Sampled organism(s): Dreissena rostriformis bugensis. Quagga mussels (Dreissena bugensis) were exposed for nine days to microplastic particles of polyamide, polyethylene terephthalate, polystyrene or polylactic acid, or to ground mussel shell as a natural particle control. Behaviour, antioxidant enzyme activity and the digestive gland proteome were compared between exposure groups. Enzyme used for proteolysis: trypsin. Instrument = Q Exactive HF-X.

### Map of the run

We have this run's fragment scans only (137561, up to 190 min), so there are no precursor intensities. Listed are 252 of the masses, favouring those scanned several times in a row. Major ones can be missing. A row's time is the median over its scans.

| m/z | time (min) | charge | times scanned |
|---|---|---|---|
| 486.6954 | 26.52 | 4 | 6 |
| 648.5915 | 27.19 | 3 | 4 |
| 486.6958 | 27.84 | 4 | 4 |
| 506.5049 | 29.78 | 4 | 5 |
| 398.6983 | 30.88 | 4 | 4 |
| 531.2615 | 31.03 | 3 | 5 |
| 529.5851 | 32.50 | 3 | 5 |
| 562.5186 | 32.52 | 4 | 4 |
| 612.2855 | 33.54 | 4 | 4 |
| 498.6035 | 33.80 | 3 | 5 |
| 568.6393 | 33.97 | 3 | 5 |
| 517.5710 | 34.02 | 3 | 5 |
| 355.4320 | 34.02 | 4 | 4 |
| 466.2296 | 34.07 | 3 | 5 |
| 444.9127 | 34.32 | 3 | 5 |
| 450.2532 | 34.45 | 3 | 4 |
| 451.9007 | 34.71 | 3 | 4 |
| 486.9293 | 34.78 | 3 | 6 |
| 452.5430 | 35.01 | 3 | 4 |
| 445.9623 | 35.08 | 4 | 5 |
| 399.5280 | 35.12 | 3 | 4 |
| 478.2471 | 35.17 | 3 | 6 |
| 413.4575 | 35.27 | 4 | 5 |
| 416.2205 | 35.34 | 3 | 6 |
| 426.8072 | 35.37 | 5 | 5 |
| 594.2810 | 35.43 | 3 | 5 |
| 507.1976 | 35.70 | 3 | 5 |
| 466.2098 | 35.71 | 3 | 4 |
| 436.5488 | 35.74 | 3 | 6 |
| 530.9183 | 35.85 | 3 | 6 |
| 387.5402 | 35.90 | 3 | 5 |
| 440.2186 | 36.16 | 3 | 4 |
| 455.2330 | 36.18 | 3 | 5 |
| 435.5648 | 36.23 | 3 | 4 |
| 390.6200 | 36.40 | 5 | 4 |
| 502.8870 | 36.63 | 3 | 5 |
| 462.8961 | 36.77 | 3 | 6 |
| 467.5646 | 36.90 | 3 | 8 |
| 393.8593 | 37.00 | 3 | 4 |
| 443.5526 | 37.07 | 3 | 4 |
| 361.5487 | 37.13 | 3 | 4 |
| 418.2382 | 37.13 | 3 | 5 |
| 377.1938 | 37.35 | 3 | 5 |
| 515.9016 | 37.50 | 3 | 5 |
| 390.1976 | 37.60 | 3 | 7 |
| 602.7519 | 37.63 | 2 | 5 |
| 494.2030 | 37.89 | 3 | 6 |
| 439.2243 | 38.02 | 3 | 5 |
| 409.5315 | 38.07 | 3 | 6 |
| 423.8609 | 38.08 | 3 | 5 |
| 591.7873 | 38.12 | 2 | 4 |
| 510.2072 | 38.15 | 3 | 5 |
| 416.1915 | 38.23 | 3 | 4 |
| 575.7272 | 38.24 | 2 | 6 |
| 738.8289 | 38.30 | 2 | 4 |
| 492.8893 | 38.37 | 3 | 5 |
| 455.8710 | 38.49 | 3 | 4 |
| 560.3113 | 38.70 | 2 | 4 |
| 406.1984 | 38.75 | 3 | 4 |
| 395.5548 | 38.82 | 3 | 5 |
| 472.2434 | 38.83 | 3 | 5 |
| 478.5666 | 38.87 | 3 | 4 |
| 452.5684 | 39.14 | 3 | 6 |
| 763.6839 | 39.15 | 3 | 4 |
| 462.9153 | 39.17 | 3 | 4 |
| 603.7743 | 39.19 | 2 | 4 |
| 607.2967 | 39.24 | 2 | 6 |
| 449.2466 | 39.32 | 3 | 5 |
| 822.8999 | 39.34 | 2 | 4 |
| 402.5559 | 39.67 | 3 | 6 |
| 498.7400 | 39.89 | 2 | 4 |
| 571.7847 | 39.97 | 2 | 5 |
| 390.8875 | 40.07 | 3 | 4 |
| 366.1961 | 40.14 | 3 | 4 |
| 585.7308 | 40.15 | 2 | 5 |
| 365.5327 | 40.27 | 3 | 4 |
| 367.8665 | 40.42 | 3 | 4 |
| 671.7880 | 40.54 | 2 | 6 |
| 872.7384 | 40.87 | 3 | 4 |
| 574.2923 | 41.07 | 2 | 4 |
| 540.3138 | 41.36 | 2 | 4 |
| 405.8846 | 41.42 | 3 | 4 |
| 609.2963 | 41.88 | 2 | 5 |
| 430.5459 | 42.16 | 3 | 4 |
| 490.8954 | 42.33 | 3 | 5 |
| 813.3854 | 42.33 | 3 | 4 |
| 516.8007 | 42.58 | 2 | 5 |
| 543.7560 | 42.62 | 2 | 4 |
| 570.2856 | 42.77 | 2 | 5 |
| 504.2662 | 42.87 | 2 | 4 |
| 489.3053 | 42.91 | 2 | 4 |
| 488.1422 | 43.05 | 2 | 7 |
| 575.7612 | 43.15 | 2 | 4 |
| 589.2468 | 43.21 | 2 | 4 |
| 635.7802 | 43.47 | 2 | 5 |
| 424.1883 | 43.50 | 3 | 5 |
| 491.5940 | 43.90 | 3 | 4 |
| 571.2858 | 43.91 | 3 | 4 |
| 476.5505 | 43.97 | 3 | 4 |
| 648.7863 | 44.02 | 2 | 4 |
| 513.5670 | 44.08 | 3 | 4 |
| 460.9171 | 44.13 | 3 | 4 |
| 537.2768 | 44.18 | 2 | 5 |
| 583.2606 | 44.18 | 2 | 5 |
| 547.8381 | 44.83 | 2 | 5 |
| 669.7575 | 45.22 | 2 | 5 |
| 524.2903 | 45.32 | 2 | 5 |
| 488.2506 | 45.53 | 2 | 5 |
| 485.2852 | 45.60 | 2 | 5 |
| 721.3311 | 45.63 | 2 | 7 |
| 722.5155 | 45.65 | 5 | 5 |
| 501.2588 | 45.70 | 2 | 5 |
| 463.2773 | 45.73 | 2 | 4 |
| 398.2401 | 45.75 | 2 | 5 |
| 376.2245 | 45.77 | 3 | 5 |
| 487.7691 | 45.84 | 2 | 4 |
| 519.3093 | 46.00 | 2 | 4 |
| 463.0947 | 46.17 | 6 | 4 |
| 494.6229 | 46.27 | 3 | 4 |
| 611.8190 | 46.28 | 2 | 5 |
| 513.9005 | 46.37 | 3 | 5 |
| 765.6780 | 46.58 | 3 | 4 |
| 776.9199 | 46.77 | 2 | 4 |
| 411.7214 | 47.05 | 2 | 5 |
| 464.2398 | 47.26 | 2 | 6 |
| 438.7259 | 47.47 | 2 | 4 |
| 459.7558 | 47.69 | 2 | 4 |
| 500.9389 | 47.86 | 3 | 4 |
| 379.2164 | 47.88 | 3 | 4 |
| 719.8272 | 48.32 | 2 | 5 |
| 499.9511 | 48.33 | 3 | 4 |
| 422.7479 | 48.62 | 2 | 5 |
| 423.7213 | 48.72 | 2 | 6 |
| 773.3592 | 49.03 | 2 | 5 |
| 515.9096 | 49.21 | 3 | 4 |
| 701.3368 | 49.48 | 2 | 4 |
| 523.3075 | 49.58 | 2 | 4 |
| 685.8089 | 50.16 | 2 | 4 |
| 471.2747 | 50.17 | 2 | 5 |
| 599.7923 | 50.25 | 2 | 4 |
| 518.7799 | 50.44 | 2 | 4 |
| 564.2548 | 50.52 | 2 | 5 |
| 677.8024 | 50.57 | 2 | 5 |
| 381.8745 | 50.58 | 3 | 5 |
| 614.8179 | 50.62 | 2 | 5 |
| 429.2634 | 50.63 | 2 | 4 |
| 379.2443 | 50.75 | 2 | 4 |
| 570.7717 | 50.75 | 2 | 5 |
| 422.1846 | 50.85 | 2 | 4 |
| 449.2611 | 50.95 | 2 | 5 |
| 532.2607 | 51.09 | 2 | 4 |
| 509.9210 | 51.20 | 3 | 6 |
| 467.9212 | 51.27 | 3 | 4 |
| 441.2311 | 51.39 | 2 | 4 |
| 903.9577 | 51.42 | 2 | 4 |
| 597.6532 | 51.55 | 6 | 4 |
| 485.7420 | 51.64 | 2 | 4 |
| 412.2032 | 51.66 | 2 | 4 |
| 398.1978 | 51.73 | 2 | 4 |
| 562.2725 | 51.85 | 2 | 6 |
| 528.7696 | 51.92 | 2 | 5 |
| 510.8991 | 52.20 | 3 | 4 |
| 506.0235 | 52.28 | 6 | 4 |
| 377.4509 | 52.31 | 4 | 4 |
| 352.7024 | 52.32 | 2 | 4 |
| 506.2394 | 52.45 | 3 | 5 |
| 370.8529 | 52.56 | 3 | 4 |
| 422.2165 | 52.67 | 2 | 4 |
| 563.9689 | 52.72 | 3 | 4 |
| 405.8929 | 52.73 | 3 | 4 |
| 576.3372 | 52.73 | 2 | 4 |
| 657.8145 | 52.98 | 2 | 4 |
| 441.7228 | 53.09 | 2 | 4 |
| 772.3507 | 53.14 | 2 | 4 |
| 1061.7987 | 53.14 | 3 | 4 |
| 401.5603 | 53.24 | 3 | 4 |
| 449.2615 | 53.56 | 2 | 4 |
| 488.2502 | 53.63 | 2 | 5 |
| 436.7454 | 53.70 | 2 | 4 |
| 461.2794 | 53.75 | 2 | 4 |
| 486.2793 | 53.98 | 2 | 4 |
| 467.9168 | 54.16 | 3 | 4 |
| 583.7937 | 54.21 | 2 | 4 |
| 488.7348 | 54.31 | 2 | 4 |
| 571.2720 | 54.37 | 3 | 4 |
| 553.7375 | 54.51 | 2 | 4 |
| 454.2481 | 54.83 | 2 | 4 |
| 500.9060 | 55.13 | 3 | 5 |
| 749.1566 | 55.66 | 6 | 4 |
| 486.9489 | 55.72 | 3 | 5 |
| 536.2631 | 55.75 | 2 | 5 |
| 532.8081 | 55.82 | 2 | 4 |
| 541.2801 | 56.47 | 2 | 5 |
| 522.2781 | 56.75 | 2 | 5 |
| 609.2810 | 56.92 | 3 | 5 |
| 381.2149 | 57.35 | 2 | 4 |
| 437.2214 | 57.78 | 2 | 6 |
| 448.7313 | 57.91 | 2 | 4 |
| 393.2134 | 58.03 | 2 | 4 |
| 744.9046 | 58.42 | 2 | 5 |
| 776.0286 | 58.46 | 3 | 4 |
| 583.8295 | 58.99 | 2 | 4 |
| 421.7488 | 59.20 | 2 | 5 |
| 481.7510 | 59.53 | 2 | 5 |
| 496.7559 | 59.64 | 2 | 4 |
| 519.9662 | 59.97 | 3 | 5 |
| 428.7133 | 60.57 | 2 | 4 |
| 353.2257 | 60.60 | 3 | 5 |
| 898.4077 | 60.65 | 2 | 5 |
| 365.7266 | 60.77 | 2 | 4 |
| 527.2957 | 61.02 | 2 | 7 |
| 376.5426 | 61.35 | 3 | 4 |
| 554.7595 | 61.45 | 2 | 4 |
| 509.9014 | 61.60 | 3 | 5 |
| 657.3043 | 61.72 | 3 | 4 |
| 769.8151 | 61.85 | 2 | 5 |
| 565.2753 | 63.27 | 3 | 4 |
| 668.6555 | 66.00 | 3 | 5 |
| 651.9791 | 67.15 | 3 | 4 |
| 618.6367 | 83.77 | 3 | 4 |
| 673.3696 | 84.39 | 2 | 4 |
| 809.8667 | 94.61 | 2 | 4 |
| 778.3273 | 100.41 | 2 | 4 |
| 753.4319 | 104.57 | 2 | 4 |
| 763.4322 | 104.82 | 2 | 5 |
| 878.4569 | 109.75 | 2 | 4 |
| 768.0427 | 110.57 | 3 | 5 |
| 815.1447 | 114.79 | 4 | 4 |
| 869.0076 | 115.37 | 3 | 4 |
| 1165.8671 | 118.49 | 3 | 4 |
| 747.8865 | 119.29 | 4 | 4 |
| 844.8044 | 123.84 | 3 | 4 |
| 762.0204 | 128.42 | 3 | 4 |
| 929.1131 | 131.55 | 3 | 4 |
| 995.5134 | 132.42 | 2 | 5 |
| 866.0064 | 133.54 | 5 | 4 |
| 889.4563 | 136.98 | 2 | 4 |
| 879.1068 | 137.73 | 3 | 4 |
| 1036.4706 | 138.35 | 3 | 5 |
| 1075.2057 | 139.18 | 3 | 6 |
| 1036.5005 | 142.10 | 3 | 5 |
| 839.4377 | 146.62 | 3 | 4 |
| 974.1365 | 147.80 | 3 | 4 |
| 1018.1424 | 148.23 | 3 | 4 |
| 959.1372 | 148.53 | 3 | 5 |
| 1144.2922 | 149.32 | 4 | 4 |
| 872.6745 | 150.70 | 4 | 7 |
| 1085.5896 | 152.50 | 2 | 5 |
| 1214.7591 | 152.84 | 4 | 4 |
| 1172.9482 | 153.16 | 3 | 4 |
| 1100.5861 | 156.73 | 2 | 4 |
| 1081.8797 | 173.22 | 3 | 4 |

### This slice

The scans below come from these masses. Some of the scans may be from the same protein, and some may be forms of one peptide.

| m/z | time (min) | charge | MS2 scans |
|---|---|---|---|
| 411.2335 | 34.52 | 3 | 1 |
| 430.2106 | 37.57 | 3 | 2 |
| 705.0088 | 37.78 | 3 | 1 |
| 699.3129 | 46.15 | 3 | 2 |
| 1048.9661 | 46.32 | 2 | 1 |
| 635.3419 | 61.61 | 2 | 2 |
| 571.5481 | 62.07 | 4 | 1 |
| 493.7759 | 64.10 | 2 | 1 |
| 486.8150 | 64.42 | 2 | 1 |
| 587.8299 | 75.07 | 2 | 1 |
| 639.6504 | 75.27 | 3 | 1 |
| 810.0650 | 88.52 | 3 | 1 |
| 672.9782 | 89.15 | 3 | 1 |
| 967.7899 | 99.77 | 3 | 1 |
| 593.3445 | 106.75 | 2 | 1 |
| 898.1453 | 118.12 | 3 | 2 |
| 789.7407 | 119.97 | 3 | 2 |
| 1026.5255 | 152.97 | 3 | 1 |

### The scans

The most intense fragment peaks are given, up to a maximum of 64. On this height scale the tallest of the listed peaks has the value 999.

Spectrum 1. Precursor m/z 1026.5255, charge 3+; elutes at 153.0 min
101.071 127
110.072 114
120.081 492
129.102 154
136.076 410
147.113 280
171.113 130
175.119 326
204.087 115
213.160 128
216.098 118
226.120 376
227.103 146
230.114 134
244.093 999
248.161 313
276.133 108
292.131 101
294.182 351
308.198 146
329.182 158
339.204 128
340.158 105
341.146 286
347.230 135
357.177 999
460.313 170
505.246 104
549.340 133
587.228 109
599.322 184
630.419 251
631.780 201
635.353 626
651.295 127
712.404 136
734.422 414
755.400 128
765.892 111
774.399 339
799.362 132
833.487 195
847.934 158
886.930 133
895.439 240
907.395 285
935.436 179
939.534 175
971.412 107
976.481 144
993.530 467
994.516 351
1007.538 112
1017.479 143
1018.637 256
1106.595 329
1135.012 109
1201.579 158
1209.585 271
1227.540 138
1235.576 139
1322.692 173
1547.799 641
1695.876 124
Peak identities: 147.113: y1 +K; 294.182: y2 +F; 635.353: y6; 734.422: y7 +V; 833.487: y8 +V; 993.530: y9 +C[Carbamidomethyl]; 1106.595: y10 +L; 895.439: y16^2; 339.204: b4; 549.340: b6 +PI; 712.404: b7 +Y; 939.534: b9 +QV; 129.102: y1-18; 976.481: y9-17; 886.930: y16-17^2; 1017.479: y18-17^2; 226.120: int(AGP); 308.198: int(PPI); 341.146: int(PQD); 599.322: int(PPIYQ); 101.071: immonium Q; 120.081: immonium F; 136.076: immonium Y
Peptide: LAGPPIYQVSFNPQDNTQLC[Carbamidomethyl]VVGNGIFK picked at isotope +1
Certainty: strong, 85%
Source protein: EML-like second beta-propeller domain-containing protein (DPMN_105271, A0A9D4K318, Dreissena polymorpha)

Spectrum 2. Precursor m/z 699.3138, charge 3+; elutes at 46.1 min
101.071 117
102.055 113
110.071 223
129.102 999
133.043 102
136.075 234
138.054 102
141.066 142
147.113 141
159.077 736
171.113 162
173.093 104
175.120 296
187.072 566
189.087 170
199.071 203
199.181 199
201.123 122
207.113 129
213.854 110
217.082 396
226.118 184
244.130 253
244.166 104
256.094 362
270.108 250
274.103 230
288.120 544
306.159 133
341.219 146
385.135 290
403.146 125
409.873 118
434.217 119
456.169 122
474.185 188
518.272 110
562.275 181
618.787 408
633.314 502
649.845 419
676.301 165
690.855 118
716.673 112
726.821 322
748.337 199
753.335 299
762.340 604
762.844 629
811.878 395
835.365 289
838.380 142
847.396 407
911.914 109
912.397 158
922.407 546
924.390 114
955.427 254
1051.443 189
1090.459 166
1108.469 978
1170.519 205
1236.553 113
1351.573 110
Peak identities: 175.120: y1 +R; 306.159: y2 +M; 434.217: y3 +Q; 562.275: y4 +Q; 633.314: y5 +A; 748.337: y6 +D; 835.365: y7 +S; 922.407: y8 +S; 1051.443: y9 +E; 1108.469: y10 +G; 1236.553: y11 +K; 618.787: y11^2; 1351.573: y12 +D; 676.301: y12^2; 726.821: y13^2 +T; 762.340: y14^2 +A; 811.878: y15^2 +V; 847.396: y16^2 +A; 911.914: y17^2 +E; 955.427: y18^2 +S; 187.072: b2 +DA; 274.103: b3 +S; 403.146: b4 +E; 474.185: b5 +A; 1090.459: y10-18; 753.335: y14-18^2; 838.380: y16-18^2; 256.094: b3-18; 385.135: b4-18; 456.169: b5-18; 159.077: a2; 171.113: int(AV); 173.093: int(AT); 189.087: int(SE-28); 199.071: int(SE-18); 217.082: int(SE); 244.130: int(DK); 270.108: int(ASE-18); 288.120: int(ASE); 101.071: immonium Q; 102.055: immonium E; 762.844: y14^2 13C
Peptide: DASEAVATDKGESSDAQQMR
Certainty: very strong, 99%
Source protein: ODAD1 central coiled coil region domain-containing protein (DPMN_147590, A0A9D4J0R9, Dreissena polymorpha)

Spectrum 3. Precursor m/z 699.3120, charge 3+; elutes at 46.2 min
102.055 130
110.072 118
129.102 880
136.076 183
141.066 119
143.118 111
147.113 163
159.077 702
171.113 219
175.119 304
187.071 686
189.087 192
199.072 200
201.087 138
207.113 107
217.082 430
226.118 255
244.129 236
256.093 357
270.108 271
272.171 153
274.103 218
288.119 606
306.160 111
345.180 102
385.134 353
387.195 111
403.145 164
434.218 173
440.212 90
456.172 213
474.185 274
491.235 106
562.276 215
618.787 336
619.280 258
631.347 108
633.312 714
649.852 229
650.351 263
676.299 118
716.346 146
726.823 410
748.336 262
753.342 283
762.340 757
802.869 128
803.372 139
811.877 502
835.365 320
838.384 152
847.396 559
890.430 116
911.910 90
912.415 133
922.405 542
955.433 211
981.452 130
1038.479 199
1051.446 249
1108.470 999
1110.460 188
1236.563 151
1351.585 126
The same precursor as scan 2 and at about the same time. Recurring here: that scan's y12, y12^2, y13^2, y14^2, y15^2, y16^2, y17^2 and y18^2.
Peak identities: 175.119: y1 +R; 306.160: y2 +M; 434.218: y3 +Q; 562.276: y4 +Q; 633.312: y5 +A; 748.336: y6 +D; 835.365: y7 +S; 922.405: y8 +S; 1051.446: y9 +E; 1108.470: y10 +G; 1236.563: y11 +K; 618.787: y11^2; 1351.585: y12 +D; 676.299: y12^2; 726.823: y13^2 +T; 762.340: y14^2 +A; 811.877: y15^2 +V; 847.396: y16^2 +A; 911.910: y17^2 +E; 955.433: y18^2 +S; 187.071: b2 +DA; 274.103: b3 +S; 403.145: b4 +E; 474.185: b5 +A; 753.342: y14-18^2; 802.869: y15-18^2; 838.384: y16-18^2; 256.093: b3-18; 385.134: b4-18; 456.172: b5-18; 159.077: a2; 143.118: int(AV-28); 171.113: int(AV); 189.087: int(SE-28); 199.072: int(SE-18); 201.087: int(EA); 217.082: int(SE); 244.129: int(DK); 270.108: int(ASE-18); 288.119: int(ASE); 345.180: int(TDK); 102.055: immonium E; 803.372: y15-18^2 13C; 912.415: y17^2 13C
Peptide: DASEAVATDKGESSDAQQMR
Certainty: very strong, 99%
Source protein: ODAD1 central coiled coil region domain-containing protein (DPMN_147590, A0A9D4J0R9, Dreissena polymorpha)

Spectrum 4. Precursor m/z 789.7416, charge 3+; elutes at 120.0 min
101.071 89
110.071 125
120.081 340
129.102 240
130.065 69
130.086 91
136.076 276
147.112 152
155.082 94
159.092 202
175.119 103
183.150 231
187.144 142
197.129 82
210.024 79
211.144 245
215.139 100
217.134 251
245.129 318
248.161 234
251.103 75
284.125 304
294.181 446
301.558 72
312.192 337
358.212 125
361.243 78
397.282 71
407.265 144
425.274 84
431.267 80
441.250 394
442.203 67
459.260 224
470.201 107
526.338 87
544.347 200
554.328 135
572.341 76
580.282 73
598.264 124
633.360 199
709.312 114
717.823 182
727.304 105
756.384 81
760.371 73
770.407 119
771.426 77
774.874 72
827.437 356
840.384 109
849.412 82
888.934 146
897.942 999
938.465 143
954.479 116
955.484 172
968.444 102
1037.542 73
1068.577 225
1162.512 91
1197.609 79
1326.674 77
Peak identities: 147.112: y1 +K; 248.161: y2 +T; 361.243: y3 +I; 633.360: y6 +GSQ; 770.407: y7 +H; 827.437: y8 +G; 955.484: y9 +Q; 1068.577: y10 +L; 1197.609: y11 +E; 756.384: y13^2 +WQ; 849.412: y15^2 +GE; 897.942: y16^2 +P; 954.479: y17^2 +I; 245.129: b2 +FP; 358.212: b3 +L; 459.260: b4 +T; 572.341: b5 +I; 129.102: y1-18; 130.086: y1-17; 938.465: y9-17; 888.934: y16-18^2; 441.250: b4-18; 554.328: b5-18; 217.134: a2; 431.267: a4; 544.347: a5; 155.082: int(PG); 183.150: int(PL-28); 187.144: int(LT-28); 197.129: int(LT-18); 211.144: int(PL); 215.139: int(LT); 284.125: int(PGE); 294.181: int(PLT-18); 312.192: int(PLT); 425.274: int(PLTI); 470.201: int(PGEW); 598.264: int(PGEWQ); 727.304: int(PGEWQE); 101.071: immonium Q; 110.071: immonium H; 120.081: immonium F; 159.092: immonium W
Peptide: FPLTIPGEWQELQGHGSQITK picked at isotope +1
Certainty: very strong, 99%
Source protein: EML-like second beta-propeller domain-containing protein (DPMN_105271, A0A9D4K318, Dreissena polymorpha)

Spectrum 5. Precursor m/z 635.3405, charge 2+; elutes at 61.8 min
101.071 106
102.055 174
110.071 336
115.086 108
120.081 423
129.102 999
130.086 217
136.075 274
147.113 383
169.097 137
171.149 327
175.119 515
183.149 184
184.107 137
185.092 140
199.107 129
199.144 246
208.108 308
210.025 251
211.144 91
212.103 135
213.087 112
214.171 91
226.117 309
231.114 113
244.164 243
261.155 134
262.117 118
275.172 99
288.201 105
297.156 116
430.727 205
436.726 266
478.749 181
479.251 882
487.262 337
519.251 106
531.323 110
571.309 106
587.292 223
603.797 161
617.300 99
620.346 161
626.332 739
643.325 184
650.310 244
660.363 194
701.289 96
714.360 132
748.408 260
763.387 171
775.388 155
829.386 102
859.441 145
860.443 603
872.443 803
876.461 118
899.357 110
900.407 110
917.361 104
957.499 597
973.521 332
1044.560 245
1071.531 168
Peak identities: 175.119: y1 +R; 288.201: y2 +L; 620.346: y5 +NAF; 748.408: y6 +Q; 876.461: y7 +Q; 973.521: y8 +P; 487.262: y8^2; 1044.560: y9 +A; 571.309: y10^2 +P; 226.117: b2 +QP; 297.156: b3 +A; 859.441: y7-17; 478.749: y8-17^2; 208.108: b2-18; 101.071: a1; 626.332: p-18^2; 120.081: immonium F
Peptide: QPAPQQNAFLR
Certainty: very strong, 99%
Source protein: TPPC8 first Ig-like domain-containing protein (DPMN_174350, A0A9D4IHS7, Dreissena polymorpha)

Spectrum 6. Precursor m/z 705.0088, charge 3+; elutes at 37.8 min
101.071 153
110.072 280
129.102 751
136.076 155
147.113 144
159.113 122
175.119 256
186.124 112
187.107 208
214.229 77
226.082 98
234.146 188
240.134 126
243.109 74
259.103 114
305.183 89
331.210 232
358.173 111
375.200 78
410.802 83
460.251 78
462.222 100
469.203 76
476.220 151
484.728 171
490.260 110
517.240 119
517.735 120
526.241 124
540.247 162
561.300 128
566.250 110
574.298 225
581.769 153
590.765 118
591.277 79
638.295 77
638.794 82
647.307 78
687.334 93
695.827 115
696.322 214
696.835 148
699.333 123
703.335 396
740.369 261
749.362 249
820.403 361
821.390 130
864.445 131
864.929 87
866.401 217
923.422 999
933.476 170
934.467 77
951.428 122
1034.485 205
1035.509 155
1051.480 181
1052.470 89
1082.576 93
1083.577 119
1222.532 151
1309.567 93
Peak identities: 147.113: y1 +K; 749.362: y8; 820.403: y9 +A; 933.476: y10 +L; 951.428: b8; 476.220: b8^2; 540.247: b9^2 +Q; 590.765: b10^2 +T; 647.307: b11^2 +L; 129.102: y1-18; 240.134: b2-17; 581.769: b10-18^2; 638.794: b11-17^2; 699.333: p-17^3; 101.071: immonium Q; 110.072: immonium H
Peptide: KQQENEGHQTLAGM[Oxidation]AGQAAK
Certainty: strong, 90%
Source protein: ENTH domain-containing protein (DPMN_181808, A0A9D4I4R8, Dreissena polymorpha)

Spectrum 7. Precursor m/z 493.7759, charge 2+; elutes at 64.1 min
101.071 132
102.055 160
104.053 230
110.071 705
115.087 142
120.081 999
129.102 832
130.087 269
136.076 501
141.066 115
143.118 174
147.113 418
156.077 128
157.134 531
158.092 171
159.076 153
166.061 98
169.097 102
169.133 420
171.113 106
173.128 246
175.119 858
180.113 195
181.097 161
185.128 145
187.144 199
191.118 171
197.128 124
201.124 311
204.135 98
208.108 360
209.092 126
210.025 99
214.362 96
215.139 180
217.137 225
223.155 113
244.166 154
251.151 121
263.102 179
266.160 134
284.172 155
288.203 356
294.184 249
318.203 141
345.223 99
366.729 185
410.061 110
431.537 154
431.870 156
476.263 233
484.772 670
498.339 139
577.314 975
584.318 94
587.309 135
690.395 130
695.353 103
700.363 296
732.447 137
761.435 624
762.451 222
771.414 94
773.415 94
Peak identities: 175.119: y1 +R; 345.223: y3 +AV; 476.263: y4 +M; 577.314: y5 +T; 690.395: y6 +I; 761.435: y7 +A; 158.092: y1-17; 208.108: b2-18; 209.092: b2-17; 695.353: b7-18; 101.071: a1; 484.772: p-18^2; 104.053: immonium M
Peptide: QPAITMAVR
Certainty: very strong, 99%
Source protein: SOUL heme-binding protein (DPMN_107553, A0A9D4K701, Dreissena polymorpha)

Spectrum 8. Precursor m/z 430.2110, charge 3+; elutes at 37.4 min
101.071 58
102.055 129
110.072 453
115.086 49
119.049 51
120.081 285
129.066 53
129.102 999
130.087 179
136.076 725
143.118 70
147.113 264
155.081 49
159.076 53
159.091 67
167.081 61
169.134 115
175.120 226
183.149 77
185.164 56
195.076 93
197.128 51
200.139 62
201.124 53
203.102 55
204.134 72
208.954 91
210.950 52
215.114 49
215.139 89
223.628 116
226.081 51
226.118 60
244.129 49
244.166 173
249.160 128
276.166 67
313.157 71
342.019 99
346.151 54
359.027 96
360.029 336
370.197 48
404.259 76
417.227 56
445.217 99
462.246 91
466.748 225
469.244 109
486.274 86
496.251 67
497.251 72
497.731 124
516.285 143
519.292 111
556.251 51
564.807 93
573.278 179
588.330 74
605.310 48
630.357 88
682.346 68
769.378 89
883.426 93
Peak identities: 175.120: y1 +R; 276.166: y2 +T; 404.259: y3 +K; 519.292: y4 +D; 682.346: y5 +Y; 769.378: y6 +S; 883.426: y7 +N; 497.731: y8-18^2; 249.160: a2; 102.055: immonium E; 136.076: immonium Y
Peptide: YLENSYDKTR
Certainty: very strong, 99%
Source protein: ODAD1 central coiled coil region domain-containing protein (DPMN_147590, A0A9D4J0R9, Dreissena polymorpha)

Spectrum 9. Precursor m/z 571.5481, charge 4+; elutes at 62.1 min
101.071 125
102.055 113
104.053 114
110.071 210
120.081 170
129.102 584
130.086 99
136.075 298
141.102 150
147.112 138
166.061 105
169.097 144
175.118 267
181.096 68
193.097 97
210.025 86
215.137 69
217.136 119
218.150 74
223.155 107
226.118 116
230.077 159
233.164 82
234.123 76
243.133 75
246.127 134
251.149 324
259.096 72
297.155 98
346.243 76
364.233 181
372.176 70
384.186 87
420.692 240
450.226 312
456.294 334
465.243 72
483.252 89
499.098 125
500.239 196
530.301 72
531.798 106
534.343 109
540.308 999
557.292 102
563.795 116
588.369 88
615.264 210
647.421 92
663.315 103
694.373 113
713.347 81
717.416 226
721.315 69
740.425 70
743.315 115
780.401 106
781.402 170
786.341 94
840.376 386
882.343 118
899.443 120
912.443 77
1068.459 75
Peak identities: 147.112: y1 +K; 218.150: y2 +A; 346.243: y3 +K; 588.369: y5 +EI; 717.416: y6 +E; 169.097: b2 +PA; 226.118: b3 +G; 297.155: b4 +A; 384.186: b5 +S; 483.252: b6 +V; 663.315: b13^2; 129.102: y1-18; 130.086: y1-17; 465.243: b6-18; 141.102: a2; 101.071: immonium Q; 102.055: immonium E; 104.053: immonium M
Peptide: PAGASVMNRPTQDQIEEIKAK
Certainty: very strong, 99%
Source protein: ODAD1 central coiled coil region domain-containing protein (DPMN_147590, A0A9D4J0R9, Dreissena polymorpha)

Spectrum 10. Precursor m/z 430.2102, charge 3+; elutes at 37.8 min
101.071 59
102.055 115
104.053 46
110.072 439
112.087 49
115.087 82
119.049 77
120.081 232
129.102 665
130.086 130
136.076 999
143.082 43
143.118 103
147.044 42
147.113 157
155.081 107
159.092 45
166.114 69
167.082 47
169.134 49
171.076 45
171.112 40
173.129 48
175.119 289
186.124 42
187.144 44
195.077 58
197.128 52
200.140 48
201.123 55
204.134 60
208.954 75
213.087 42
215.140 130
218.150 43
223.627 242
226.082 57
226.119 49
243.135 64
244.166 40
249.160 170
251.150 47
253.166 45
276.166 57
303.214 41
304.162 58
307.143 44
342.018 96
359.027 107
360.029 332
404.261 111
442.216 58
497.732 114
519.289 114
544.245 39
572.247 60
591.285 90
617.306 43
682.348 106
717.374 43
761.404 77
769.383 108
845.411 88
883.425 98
The same precursor as scan 8 and at about the same time. The peaks in common include scan 8's y1, y2, y3, y4, y5, y6 and y7.
Peak identities: 175.119: y1 +R; 276.166: y2 +T; 404.261: y3 +K; 519.289: y4 +D; 682.348: y5 +Y; 769.383: y6 +S; 883.425: y7 +N; 442.216: y7^2; 497.732: y8-18^2; 249.160: a2; 102.055: immonium E; 112.087: immonium R-17; 136.076: immonium Y
Peptide: YLENSYDKTR
Certainty: very strong, 99%
Source protein: ODAD1 central coiled coil region domain-containing protein (DPMN_147590, A0A9D4J0R9, Dreissena polymorpha)

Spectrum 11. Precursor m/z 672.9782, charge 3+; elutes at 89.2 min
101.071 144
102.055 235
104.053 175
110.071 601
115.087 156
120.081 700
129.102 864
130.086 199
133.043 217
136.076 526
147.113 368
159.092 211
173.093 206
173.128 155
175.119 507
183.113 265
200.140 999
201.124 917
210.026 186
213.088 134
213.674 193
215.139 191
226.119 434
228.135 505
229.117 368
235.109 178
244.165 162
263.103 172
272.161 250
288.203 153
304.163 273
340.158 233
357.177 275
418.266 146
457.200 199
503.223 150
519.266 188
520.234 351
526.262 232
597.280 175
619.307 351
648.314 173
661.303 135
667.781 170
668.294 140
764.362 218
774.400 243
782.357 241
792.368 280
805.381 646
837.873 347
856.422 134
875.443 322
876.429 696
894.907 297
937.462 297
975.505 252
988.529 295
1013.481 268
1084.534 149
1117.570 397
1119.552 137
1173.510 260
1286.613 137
Peak identities: 175.119: y1 +R; 304.163: y2 +E; 520.234: y4 +SE; 619.307: y5 +V; 805.381: y6 +W; 876.429: y7 +A; 1013.481: y8 +H; 1173.510: y9 +C[Carbamidomethyl]; 1286.613: y10 +L; 782.357: y12^2 +NY; 894.907: y14^2 +PQ; 229.117: b2 +VE; 837.873: y13-17^2; 201.124: a2; 503.223: int(PQNY); 101.071: immonium Q; 102.055: immonium E; 110.071: immonium H; 133.043: immonium C(cam); 136.076: immonium Y; 159.092: immonium W
Peptide: VEPQNYLC[Carbamidomethyl]HAWVSEER
Certainty: very strong, 99%
Source protein: EML-like second beta-propeller domain-containing protein (DPMN_105271, A0A9D4K318, Dreissena polymorpha)

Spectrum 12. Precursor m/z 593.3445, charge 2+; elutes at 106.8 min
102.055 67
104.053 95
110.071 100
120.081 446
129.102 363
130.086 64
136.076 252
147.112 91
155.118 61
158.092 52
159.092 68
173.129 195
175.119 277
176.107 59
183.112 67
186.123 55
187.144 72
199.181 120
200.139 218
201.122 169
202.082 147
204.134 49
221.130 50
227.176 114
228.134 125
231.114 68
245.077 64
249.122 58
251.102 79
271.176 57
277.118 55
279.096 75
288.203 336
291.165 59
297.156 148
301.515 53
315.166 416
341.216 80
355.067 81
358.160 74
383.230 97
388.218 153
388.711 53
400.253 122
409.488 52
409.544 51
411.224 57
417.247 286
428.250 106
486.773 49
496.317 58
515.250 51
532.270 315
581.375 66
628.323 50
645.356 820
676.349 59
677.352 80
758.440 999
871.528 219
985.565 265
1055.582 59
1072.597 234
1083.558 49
Peak identities: 175.119: y1 +R; 288.203: y2 +I; 417.247: y3 +E; 532.270: y4 +D; 645.356: y5 +I; 758.440: y6 +L; 871.528: y7 +L; 985.565: y8 +N; 1072.597: y9 +S; 201.122: b2 +LS; 315.166: b3 +N; 428.250: b4 +L; 158.092: y1-17; 271.176: y2-17; 515.250: y4-17; 628.323: y5-17; 1055.582: y9-17; 183.112: b2-18; 297.156: b3-18; 411.224: b4-17; 173.129: a2; 400.253: a4; 199.181: int(LL-28); 200.139: int(NL-28); 202.082: int(SN); 227.176: int(LL); 228.134: int(NL); 245.077: int(DE); 341.216: int(NLL); 358.160: int(IDE); 102.055: immonium E
Peptide: LSNLLIDEIR
Certainty: very strong, 99%
Source protein: EML-like second beta-propeller domain-containing protein (DPMN_105271, A0A9D4K318, Dreissena polymorpha)

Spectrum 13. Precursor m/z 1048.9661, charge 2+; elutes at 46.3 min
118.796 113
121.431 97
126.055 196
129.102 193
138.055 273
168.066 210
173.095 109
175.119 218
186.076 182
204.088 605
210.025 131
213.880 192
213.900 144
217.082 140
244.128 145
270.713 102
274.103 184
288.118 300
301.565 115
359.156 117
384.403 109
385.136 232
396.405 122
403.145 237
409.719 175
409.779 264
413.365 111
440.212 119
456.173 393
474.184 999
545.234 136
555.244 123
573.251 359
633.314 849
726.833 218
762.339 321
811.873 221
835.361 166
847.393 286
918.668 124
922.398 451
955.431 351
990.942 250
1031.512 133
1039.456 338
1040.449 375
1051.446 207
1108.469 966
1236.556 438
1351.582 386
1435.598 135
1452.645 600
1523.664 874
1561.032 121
Peak identities: 175.119: y1 +R; 633.314: y5; 835.361: y7 +SD; 922.398: y8 +S; 1051.446: y9 +E; 1108.469: y10 +G; 1236.556: y11 +K; 1351.582: y12 +D; 1452.645: y13 +T; 1523.664: y14 +A; 762.339: y14^2; 811.873: y15^2 +V; 847.393: y16^2 +A; 955.431: y18^2 +SE; 990.942: y19^2 +A; 274.103: b3 +DAS; 403.145: b4 +E; 474.184: b5 +A; 573.251: b6 +V; 1435.598: y13-17; 385.136: b4-18; 456.173: b5-18; 555.244: b6-18; 1039.456: p-18^2; 217.082: int(SE); 244.128: int(DK); 288.118: int(ASE); 359.156: int(ASEA)
Peptide: DASEAVATDKGESSDAQQMR picked at isotope +1
Certainty: very strong, 99%
Source protein: ODAD1 central coiled coil region domain-containing protein (DPMN_147590, A0A9D4J0R9, Dreissena polymorpha)

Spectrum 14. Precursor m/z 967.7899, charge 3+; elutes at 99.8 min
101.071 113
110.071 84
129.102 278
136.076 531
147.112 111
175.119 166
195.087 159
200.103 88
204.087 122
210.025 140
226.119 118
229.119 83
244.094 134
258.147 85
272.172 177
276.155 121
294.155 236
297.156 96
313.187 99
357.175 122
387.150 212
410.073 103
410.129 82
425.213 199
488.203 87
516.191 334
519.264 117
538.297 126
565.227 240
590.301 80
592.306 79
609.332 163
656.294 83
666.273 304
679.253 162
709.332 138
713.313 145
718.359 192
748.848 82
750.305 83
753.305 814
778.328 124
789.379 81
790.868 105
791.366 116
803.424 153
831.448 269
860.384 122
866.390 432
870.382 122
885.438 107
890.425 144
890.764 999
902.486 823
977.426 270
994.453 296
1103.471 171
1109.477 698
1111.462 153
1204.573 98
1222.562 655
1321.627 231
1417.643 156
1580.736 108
Peak identities: 147.112: y1 +K; 276.155: y2 +E; 565.227: y4 +C[Carbamidomethyl]E; 666.273: y5 +T; 753.305: y6 +S; 866.390: y7 +L; 994.453: y8 +Q; 1109.477: y9 +D; 1222.562: y10 +L; 1321.627: y11 +V; 195.087: b2 +GH; 294.155: b3 +V; 519.264: b5 +PQ; 590.301: b6 +A; 718.359: b7 +Q; 831.448: b8 +I; 902.486: b9 +A; 709.332: b14^2; 1580.736: b15 +Y; 790.868: b15^2; 129.102: y1-18; 258.147: y2-18; 977.426: y8-17; 200.103: int(QA); 226.119: int(PQ); 229.119: int(LD); 244.094: int(DQ); 297.156: int(PQA); 313.187: int(AQI); 357.175: int(LDQ); 387.150: int(PSSD); 425.213: int(PQAQ); 516.191: int(PSSDE); 538.297: int(PQAQI); 609.332: int(PQAQIA); 679.253: int(PSSDEY); 101.071: immonium Q; 110.071: immonium H; 136.076: immonium Y; 791.366: b15^2 13C
Peptide: GHVPQAQIAPSSDEYVLDQLSTC[Carbamidomethyl]EEK
Certainty: very strong, 99%
Source protein: ODAD1 central coiled coil region domain-containing protein (DPMN_147590, A0A9D4J0R9, Dreissena polymorpha)

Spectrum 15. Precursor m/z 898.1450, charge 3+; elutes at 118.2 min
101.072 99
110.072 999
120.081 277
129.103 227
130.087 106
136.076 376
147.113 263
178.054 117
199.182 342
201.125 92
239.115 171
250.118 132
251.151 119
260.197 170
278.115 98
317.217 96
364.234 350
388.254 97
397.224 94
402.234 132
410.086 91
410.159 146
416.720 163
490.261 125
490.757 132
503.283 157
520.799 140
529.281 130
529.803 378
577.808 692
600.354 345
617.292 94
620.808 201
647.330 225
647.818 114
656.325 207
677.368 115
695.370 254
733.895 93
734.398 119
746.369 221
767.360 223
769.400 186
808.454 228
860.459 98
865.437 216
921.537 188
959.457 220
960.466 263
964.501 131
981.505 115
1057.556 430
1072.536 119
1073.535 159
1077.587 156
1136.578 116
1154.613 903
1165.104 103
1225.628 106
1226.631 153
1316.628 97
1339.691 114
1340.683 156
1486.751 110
Peak identities: 147.113: y1 +K; 260.197: y2 +I; 388.254: y3 +Q; 503.283: y4 +D; 860.459: y7 +ITE[Methyl]; 1340.683: y12; 1165.104: y20^2; 364.234: b3 +IIH; 695.370: b6 +TTE; 808.454: b7 +I; 921.537: b8 +L; 529.803: b9^2 +H; 733.895: b12^2 +FFN; 769.400: b13^2 +A; 129.103: y1-18; 130.087: y1-17; 677.368: b6-18; 520.799: b9-18^2; 199.182: a2; 101.072: immonium Q; 110.072: immonium H; 120.081: immonium F; 734.398: b12^2 13C
Peptide: IIHTTEILHFFNAPPTITE[Methyl]DQIK
Certainty: moderate, 80%
Close rivals: IIHTTEILHFFNAPPTITED[Methyl]QIK [very weak, 5%]
Source protein: RRM domain-containing protein (DPMN_095701, A0A9D4L8E1, Dreissena polymorpha)

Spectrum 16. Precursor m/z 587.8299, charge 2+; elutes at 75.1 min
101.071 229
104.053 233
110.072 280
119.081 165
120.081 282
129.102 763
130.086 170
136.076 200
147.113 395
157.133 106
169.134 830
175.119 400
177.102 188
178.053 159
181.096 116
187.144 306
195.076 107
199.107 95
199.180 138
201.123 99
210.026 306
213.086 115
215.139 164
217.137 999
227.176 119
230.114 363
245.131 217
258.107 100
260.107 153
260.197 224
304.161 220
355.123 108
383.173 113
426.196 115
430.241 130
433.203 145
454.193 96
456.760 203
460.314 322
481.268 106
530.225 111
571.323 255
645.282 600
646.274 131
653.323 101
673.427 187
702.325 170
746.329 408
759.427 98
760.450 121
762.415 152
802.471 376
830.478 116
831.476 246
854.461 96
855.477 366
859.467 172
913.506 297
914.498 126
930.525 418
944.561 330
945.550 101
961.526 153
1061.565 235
Peak identities: 147.113: y1 +K; 260.197: y2 +I; 460.314: y4 +SL; 673.427: y6 +NV; 802.471: y7 +E; 930.525: y8 +Q; 1061.565: y9 +M; 245.131: b2 +IM; 129.102: y1-18; 130.086: y1-17; 913.506: y8-17; 456.760: y8-18^2; 217.137: a2; 101.071: immonium Q; 104.053: immonium M
Peptide: IMQENVSLIK
Certainty: very strong, 99%
Source protein: EML-like second beta-propeller domain-containing protein (DPMN_105271, A0A9D4K318, Dreissena polymorpha)

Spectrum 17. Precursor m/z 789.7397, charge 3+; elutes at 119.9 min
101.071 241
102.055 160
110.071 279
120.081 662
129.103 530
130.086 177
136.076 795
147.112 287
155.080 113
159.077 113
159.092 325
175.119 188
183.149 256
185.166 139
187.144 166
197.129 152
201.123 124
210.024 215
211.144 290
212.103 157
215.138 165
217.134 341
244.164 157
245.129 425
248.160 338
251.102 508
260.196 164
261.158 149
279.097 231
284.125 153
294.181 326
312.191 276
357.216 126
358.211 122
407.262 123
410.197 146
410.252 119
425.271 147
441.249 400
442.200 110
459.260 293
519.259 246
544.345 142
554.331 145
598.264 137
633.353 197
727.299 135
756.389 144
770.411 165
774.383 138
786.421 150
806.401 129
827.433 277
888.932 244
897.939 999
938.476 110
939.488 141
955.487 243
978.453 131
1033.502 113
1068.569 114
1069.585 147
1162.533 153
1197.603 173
Peak identities: 147.112: y1 +K; 248.160: y2 +T; 633.353: y6; 770.411: y7 +H; 827.433: y8 +G; 955.487: y9 +Q; 1068.569: y10 +L; 1197.603: y11 +E; 756.389: y13^2 +WQ; 897.939: y16^2 +PGE; 245.129: b2 +FP; 358.211: b3 +L; 459.260: b4 +T; 129.103: y1-18; 130.086: y1-17; 938.476: y9-17; 888.932: y16-18^2; 441.249: b4-18; 554.331: b5-18; 217.134: a2; 155.080: int(PG); 183.149: int(PL-28); 187.144: int(LT-28); 197.129: int(LT-18); 211.144: int(PL); 215.138: int(LT); 284.125: int(PGE); 294.181: int(PLT-18); 312.191: int(PLT); 598.264: int(PGEWQ); 727.299: int(PGEWQE); 101.071: immonium Q; 102.055: immonium E; 110.071: immonium H; 120.081: immonium F; 159.092: immonium W; 939.488: y9-17 13C
Peptide: FPLTIPGEWQELQGHGSQITK picked at isotope +1
Certainty: very strong, 99%
Source protein: EML-like second beta-propeller domain-containing protein (DPMN_105271, A0A9D4K318, Dreissena polymorpha)

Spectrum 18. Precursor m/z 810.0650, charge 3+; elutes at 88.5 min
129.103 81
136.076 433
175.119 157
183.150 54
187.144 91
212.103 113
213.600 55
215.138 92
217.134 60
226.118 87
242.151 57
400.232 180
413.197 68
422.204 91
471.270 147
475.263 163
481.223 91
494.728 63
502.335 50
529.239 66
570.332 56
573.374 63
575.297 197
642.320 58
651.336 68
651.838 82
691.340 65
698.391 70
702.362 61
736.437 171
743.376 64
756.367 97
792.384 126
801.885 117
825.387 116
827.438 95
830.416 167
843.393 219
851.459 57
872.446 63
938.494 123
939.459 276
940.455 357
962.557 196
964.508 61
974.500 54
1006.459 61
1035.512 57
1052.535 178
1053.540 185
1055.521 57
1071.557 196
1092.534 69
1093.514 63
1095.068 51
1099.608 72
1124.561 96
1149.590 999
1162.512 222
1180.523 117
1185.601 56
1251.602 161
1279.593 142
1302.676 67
Peak identities: 175.119: y1 +R; 400.232: y3 +PQ; 471.270: y4 +A; 570.332: y5 +V; 698.391: y6 +Q; 827.438: y7 +E; 974.500: y8 +F; 1071.557: y9 +P; 1185.601: y10 +N; 743.376: b7; 830.416: b8 +S; 1055.521: b10 +PQ; 1053.540: y9-18; 1124.561: b11-18; 792.384: b15-18^2; 1006.459: b19-17^2
Peptide: KANNPFASPQSTNPFEQVAPQR
Certainty: strong, 90%
Source protein: ENTH domain-containing protein (DPMN_181808, A0A9D4I4R8, Dreissena polymorpha)

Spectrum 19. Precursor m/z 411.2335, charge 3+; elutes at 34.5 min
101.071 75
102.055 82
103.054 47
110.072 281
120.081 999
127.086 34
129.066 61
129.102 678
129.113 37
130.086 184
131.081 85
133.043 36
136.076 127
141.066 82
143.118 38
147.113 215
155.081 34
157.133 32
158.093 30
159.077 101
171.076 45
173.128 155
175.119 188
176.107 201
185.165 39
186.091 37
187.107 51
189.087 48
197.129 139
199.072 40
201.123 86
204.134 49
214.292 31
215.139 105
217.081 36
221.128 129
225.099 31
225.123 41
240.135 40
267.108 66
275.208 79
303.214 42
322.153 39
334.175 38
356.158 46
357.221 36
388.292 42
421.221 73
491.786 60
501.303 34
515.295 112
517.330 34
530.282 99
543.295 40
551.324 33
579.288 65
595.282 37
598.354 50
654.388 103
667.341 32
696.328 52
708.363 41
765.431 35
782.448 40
Peak identities: 147.113: y1 +K; 275.208: y2 +K; 388.292: y3 +I; 517.330: y4 +E; 654.388: y5 +H; 782.448: y6 +Q; 491.786: y8^2 +SL; 129.102: y1-18; 130.086: y1-17; 765.431: y6-17; 221.128: a2; 101.071: immonium Q; 102.055: immonium E; 110.072: immonium H; 120.081: immonium F
Peptide: FTSLQHEIKK picked at isotope +1
Certainty: very strong, 99%
Source protein: EML-like second beta-propeller domain-containing protein (DPMN_105271, A0A9D4K318, Dreissena polymorpha)

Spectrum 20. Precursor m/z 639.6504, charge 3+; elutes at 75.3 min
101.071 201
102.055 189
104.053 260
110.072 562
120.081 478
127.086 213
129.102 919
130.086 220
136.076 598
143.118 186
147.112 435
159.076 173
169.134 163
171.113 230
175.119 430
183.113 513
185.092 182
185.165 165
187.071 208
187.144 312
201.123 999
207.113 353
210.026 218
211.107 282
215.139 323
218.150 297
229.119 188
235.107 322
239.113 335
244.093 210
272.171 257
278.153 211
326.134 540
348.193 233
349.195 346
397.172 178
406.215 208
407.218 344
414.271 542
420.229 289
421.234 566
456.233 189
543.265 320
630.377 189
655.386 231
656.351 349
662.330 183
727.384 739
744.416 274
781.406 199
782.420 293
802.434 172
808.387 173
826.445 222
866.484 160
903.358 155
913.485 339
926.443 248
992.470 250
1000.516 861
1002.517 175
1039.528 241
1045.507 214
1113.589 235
Peak identities: 175.119: y1 +R; 456.233: y4 +HSG; 543.265: y5 +S; 656.351: y6 +L; 727.384: y7 +A; 826.445: y8 +V; 913.485: y9 +S; 1000.516: y10 +S; 1113.589: y11 +L; 229.119: b2 +EV; 211.107: b2-18; 326.134: b3-18; 397.172: b4-18; 102.055: a1; 201.123: a2; 244.093: int(DAG); 110.072: immonium H
Peptide: EVDAGETTLSSVALSHSGR picked at isotope +1
Certainty: very strong, 99%
Source protein: EML-like second beta-propeller domain-containing protein (DPMN_105271, A0A9D4K318, Dreissena polymorpha)

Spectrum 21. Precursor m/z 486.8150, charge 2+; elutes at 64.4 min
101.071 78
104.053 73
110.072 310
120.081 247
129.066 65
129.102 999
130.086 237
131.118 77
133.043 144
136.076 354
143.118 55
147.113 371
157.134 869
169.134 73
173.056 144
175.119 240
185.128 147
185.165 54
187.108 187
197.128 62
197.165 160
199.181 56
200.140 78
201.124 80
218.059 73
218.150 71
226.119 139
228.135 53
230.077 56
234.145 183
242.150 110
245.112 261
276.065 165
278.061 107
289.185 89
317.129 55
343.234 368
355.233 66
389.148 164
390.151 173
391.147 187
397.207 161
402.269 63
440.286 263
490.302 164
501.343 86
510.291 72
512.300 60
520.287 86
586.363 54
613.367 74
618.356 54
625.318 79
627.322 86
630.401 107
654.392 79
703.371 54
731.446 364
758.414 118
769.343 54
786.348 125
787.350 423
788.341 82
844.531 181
Peak identities: 147.113: y1 +K; 343.234: y3 +PV; 490.302: y4 +F; 618.356: y5 +Q; 731.446: y6 +L; 844.531: y7 +I; 630.401: b5; 129.102: y1-18; 130.086: y1-17; 613.367: b5-17; 355.233: int(ILQ); 101.071: immonium Q; 120.081: immonium F
Peptide: KILQFPVK
Certainty: very strong, 99%
Source protein: RRM domain-containing protein (DPMN_095701, A0A9D4L8E1, Dreissena polymorpha)

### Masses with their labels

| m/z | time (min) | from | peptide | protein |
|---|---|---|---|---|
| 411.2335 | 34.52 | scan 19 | FTSLQHEIKK picked at isotope +1 | EML-like second beta-propeller domain-containing protein (A0A9D4K318) |
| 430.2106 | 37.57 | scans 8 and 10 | YLENSYDKTR | ODAD1 central coiled coil region domain-containing protein (A0A9D4J0R9) |
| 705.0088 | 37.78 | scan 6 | KQQENEGHQTLAGM[Oxidation]AGQAAK | ENTH domain-containing protein (A0A9D4I4R8) |
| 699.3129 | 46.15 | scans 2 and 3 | DASEAVATDKGESSDAQQMR | ODAD1 central coiled coil region domain-containing protein (A0A9D4J0R9) |
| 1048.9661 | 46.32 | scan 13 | DASEAVATDKGESSDAQQMR picked at isotope +1 | ODAD1 central coiled coil region domain-containing protein (A0A9D4J0R9) |
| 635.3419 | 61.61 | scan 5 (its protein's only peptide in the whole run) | QPAPQQNAFLR | TPPC8 first Ig-like domain-containing protein (A0A9D4IHS7) (rests on one peptide) |
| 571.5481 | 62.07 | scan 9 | PAGASVMNRPTQDQIEEIKAK | ODAD1 central coiled coil region domain-containing protein (A0A9D4J0R9) |
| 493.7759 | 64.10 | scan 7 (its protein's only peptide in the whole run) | QPAITMAVR | SOUL heme-binding protein (A0A9D4K701) (rests on one peptide) |
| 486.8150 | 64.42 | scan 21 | KILQFPVK | RRM domain-containing protein (A0A9D4L8E1) |
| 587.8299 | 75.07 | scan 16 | IMQENVSLIK | EML-like second beta-propeller domain-containing protein (A0A9D4K318) |
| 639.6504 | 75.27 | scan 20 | EVDAGETTLSSVALSHSGR picked at isotope +1 | EML-like second beta-propeller domain-containing protein (A0A9D4K318) |
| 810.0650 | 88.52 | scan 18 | KANNPFASPQSTNPFEQVAPQR | ENTH domain-containing protein (A0A9D4I4R8) |
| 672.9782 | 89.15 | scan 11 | VEPQNYLC[Carbamidomethyl]HAWVSEER | EML-like second beta-propeller domain-containing protein (A0A9D4K318) |
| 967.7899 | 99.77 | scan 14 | GHVPQAQIAPSSDEYVLDQLSTC[Carbamidomethyl]EEK | ODAD1 central coiled coil region domain-containing protein (A0A9D4J0R9) |
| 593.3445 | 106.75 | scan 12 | LSNLLIDEIR | EML-like second beta-propeller domain-containing protein (A0A9D4K318) |
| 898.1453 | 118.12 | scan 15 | IIHTTEILHFFNAPPTITE[Methyl]DQIK (site uncertain) | RRM domain-containing protein (A0A9D4L8E1) |
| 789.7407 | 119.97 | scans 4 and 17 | FPLTIPGEWQELQGHGSQITK picked at isotope +1 | EML-like second beta-propeller domain-containing protein (A0A9D4K318) |
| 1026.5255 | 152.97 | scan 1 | LAGPPIYQVSFNPQDNTQLC[Carbamidomethyl]VVGNGIFK picked at isotope +1 | EML-like second beta-propeller domain-containing protein (A0A9D4K318) |

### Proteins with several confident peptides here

- Scans 1, 4, 11, 12, 16, 17, 19 and 20: 7 peptides of EML-like second beta-propeller domain-containing protein (DPMN_105271, A0A9D4K318, Dreissena polymorpha). These scans cover residues 146-173, 190-205, 419-428, 553-571, 587-607, 867-876 and 1096-1105 of its 1202 residues.
- Scans 2, 3, 8, 9, 10, 13 and 14: 4 peptides of ODAD1 central coiled coil region domain-containing protein (DPMN_147590, A0A9D4J0R9, Dreissena polymorpha). These scans cover residues 2-22, 137-166 and 428-453 of its 548 residues.
- Scans 6 and 18: 2 peptides of ENTH domain-containing protein (DPMN_181808, A0A9D4I4R8, Dreissena polymorpha). These scans cover residues 239-258 and 461-482 of its 528 residues.
- Scans 15 and 21: 2 peptides of RRM domain-containing protein (DPMN_095701, A0A9D4L8E1, Dreissena polymorpha). These scans cover residues 263-285 and 298-305 of its 358 residues.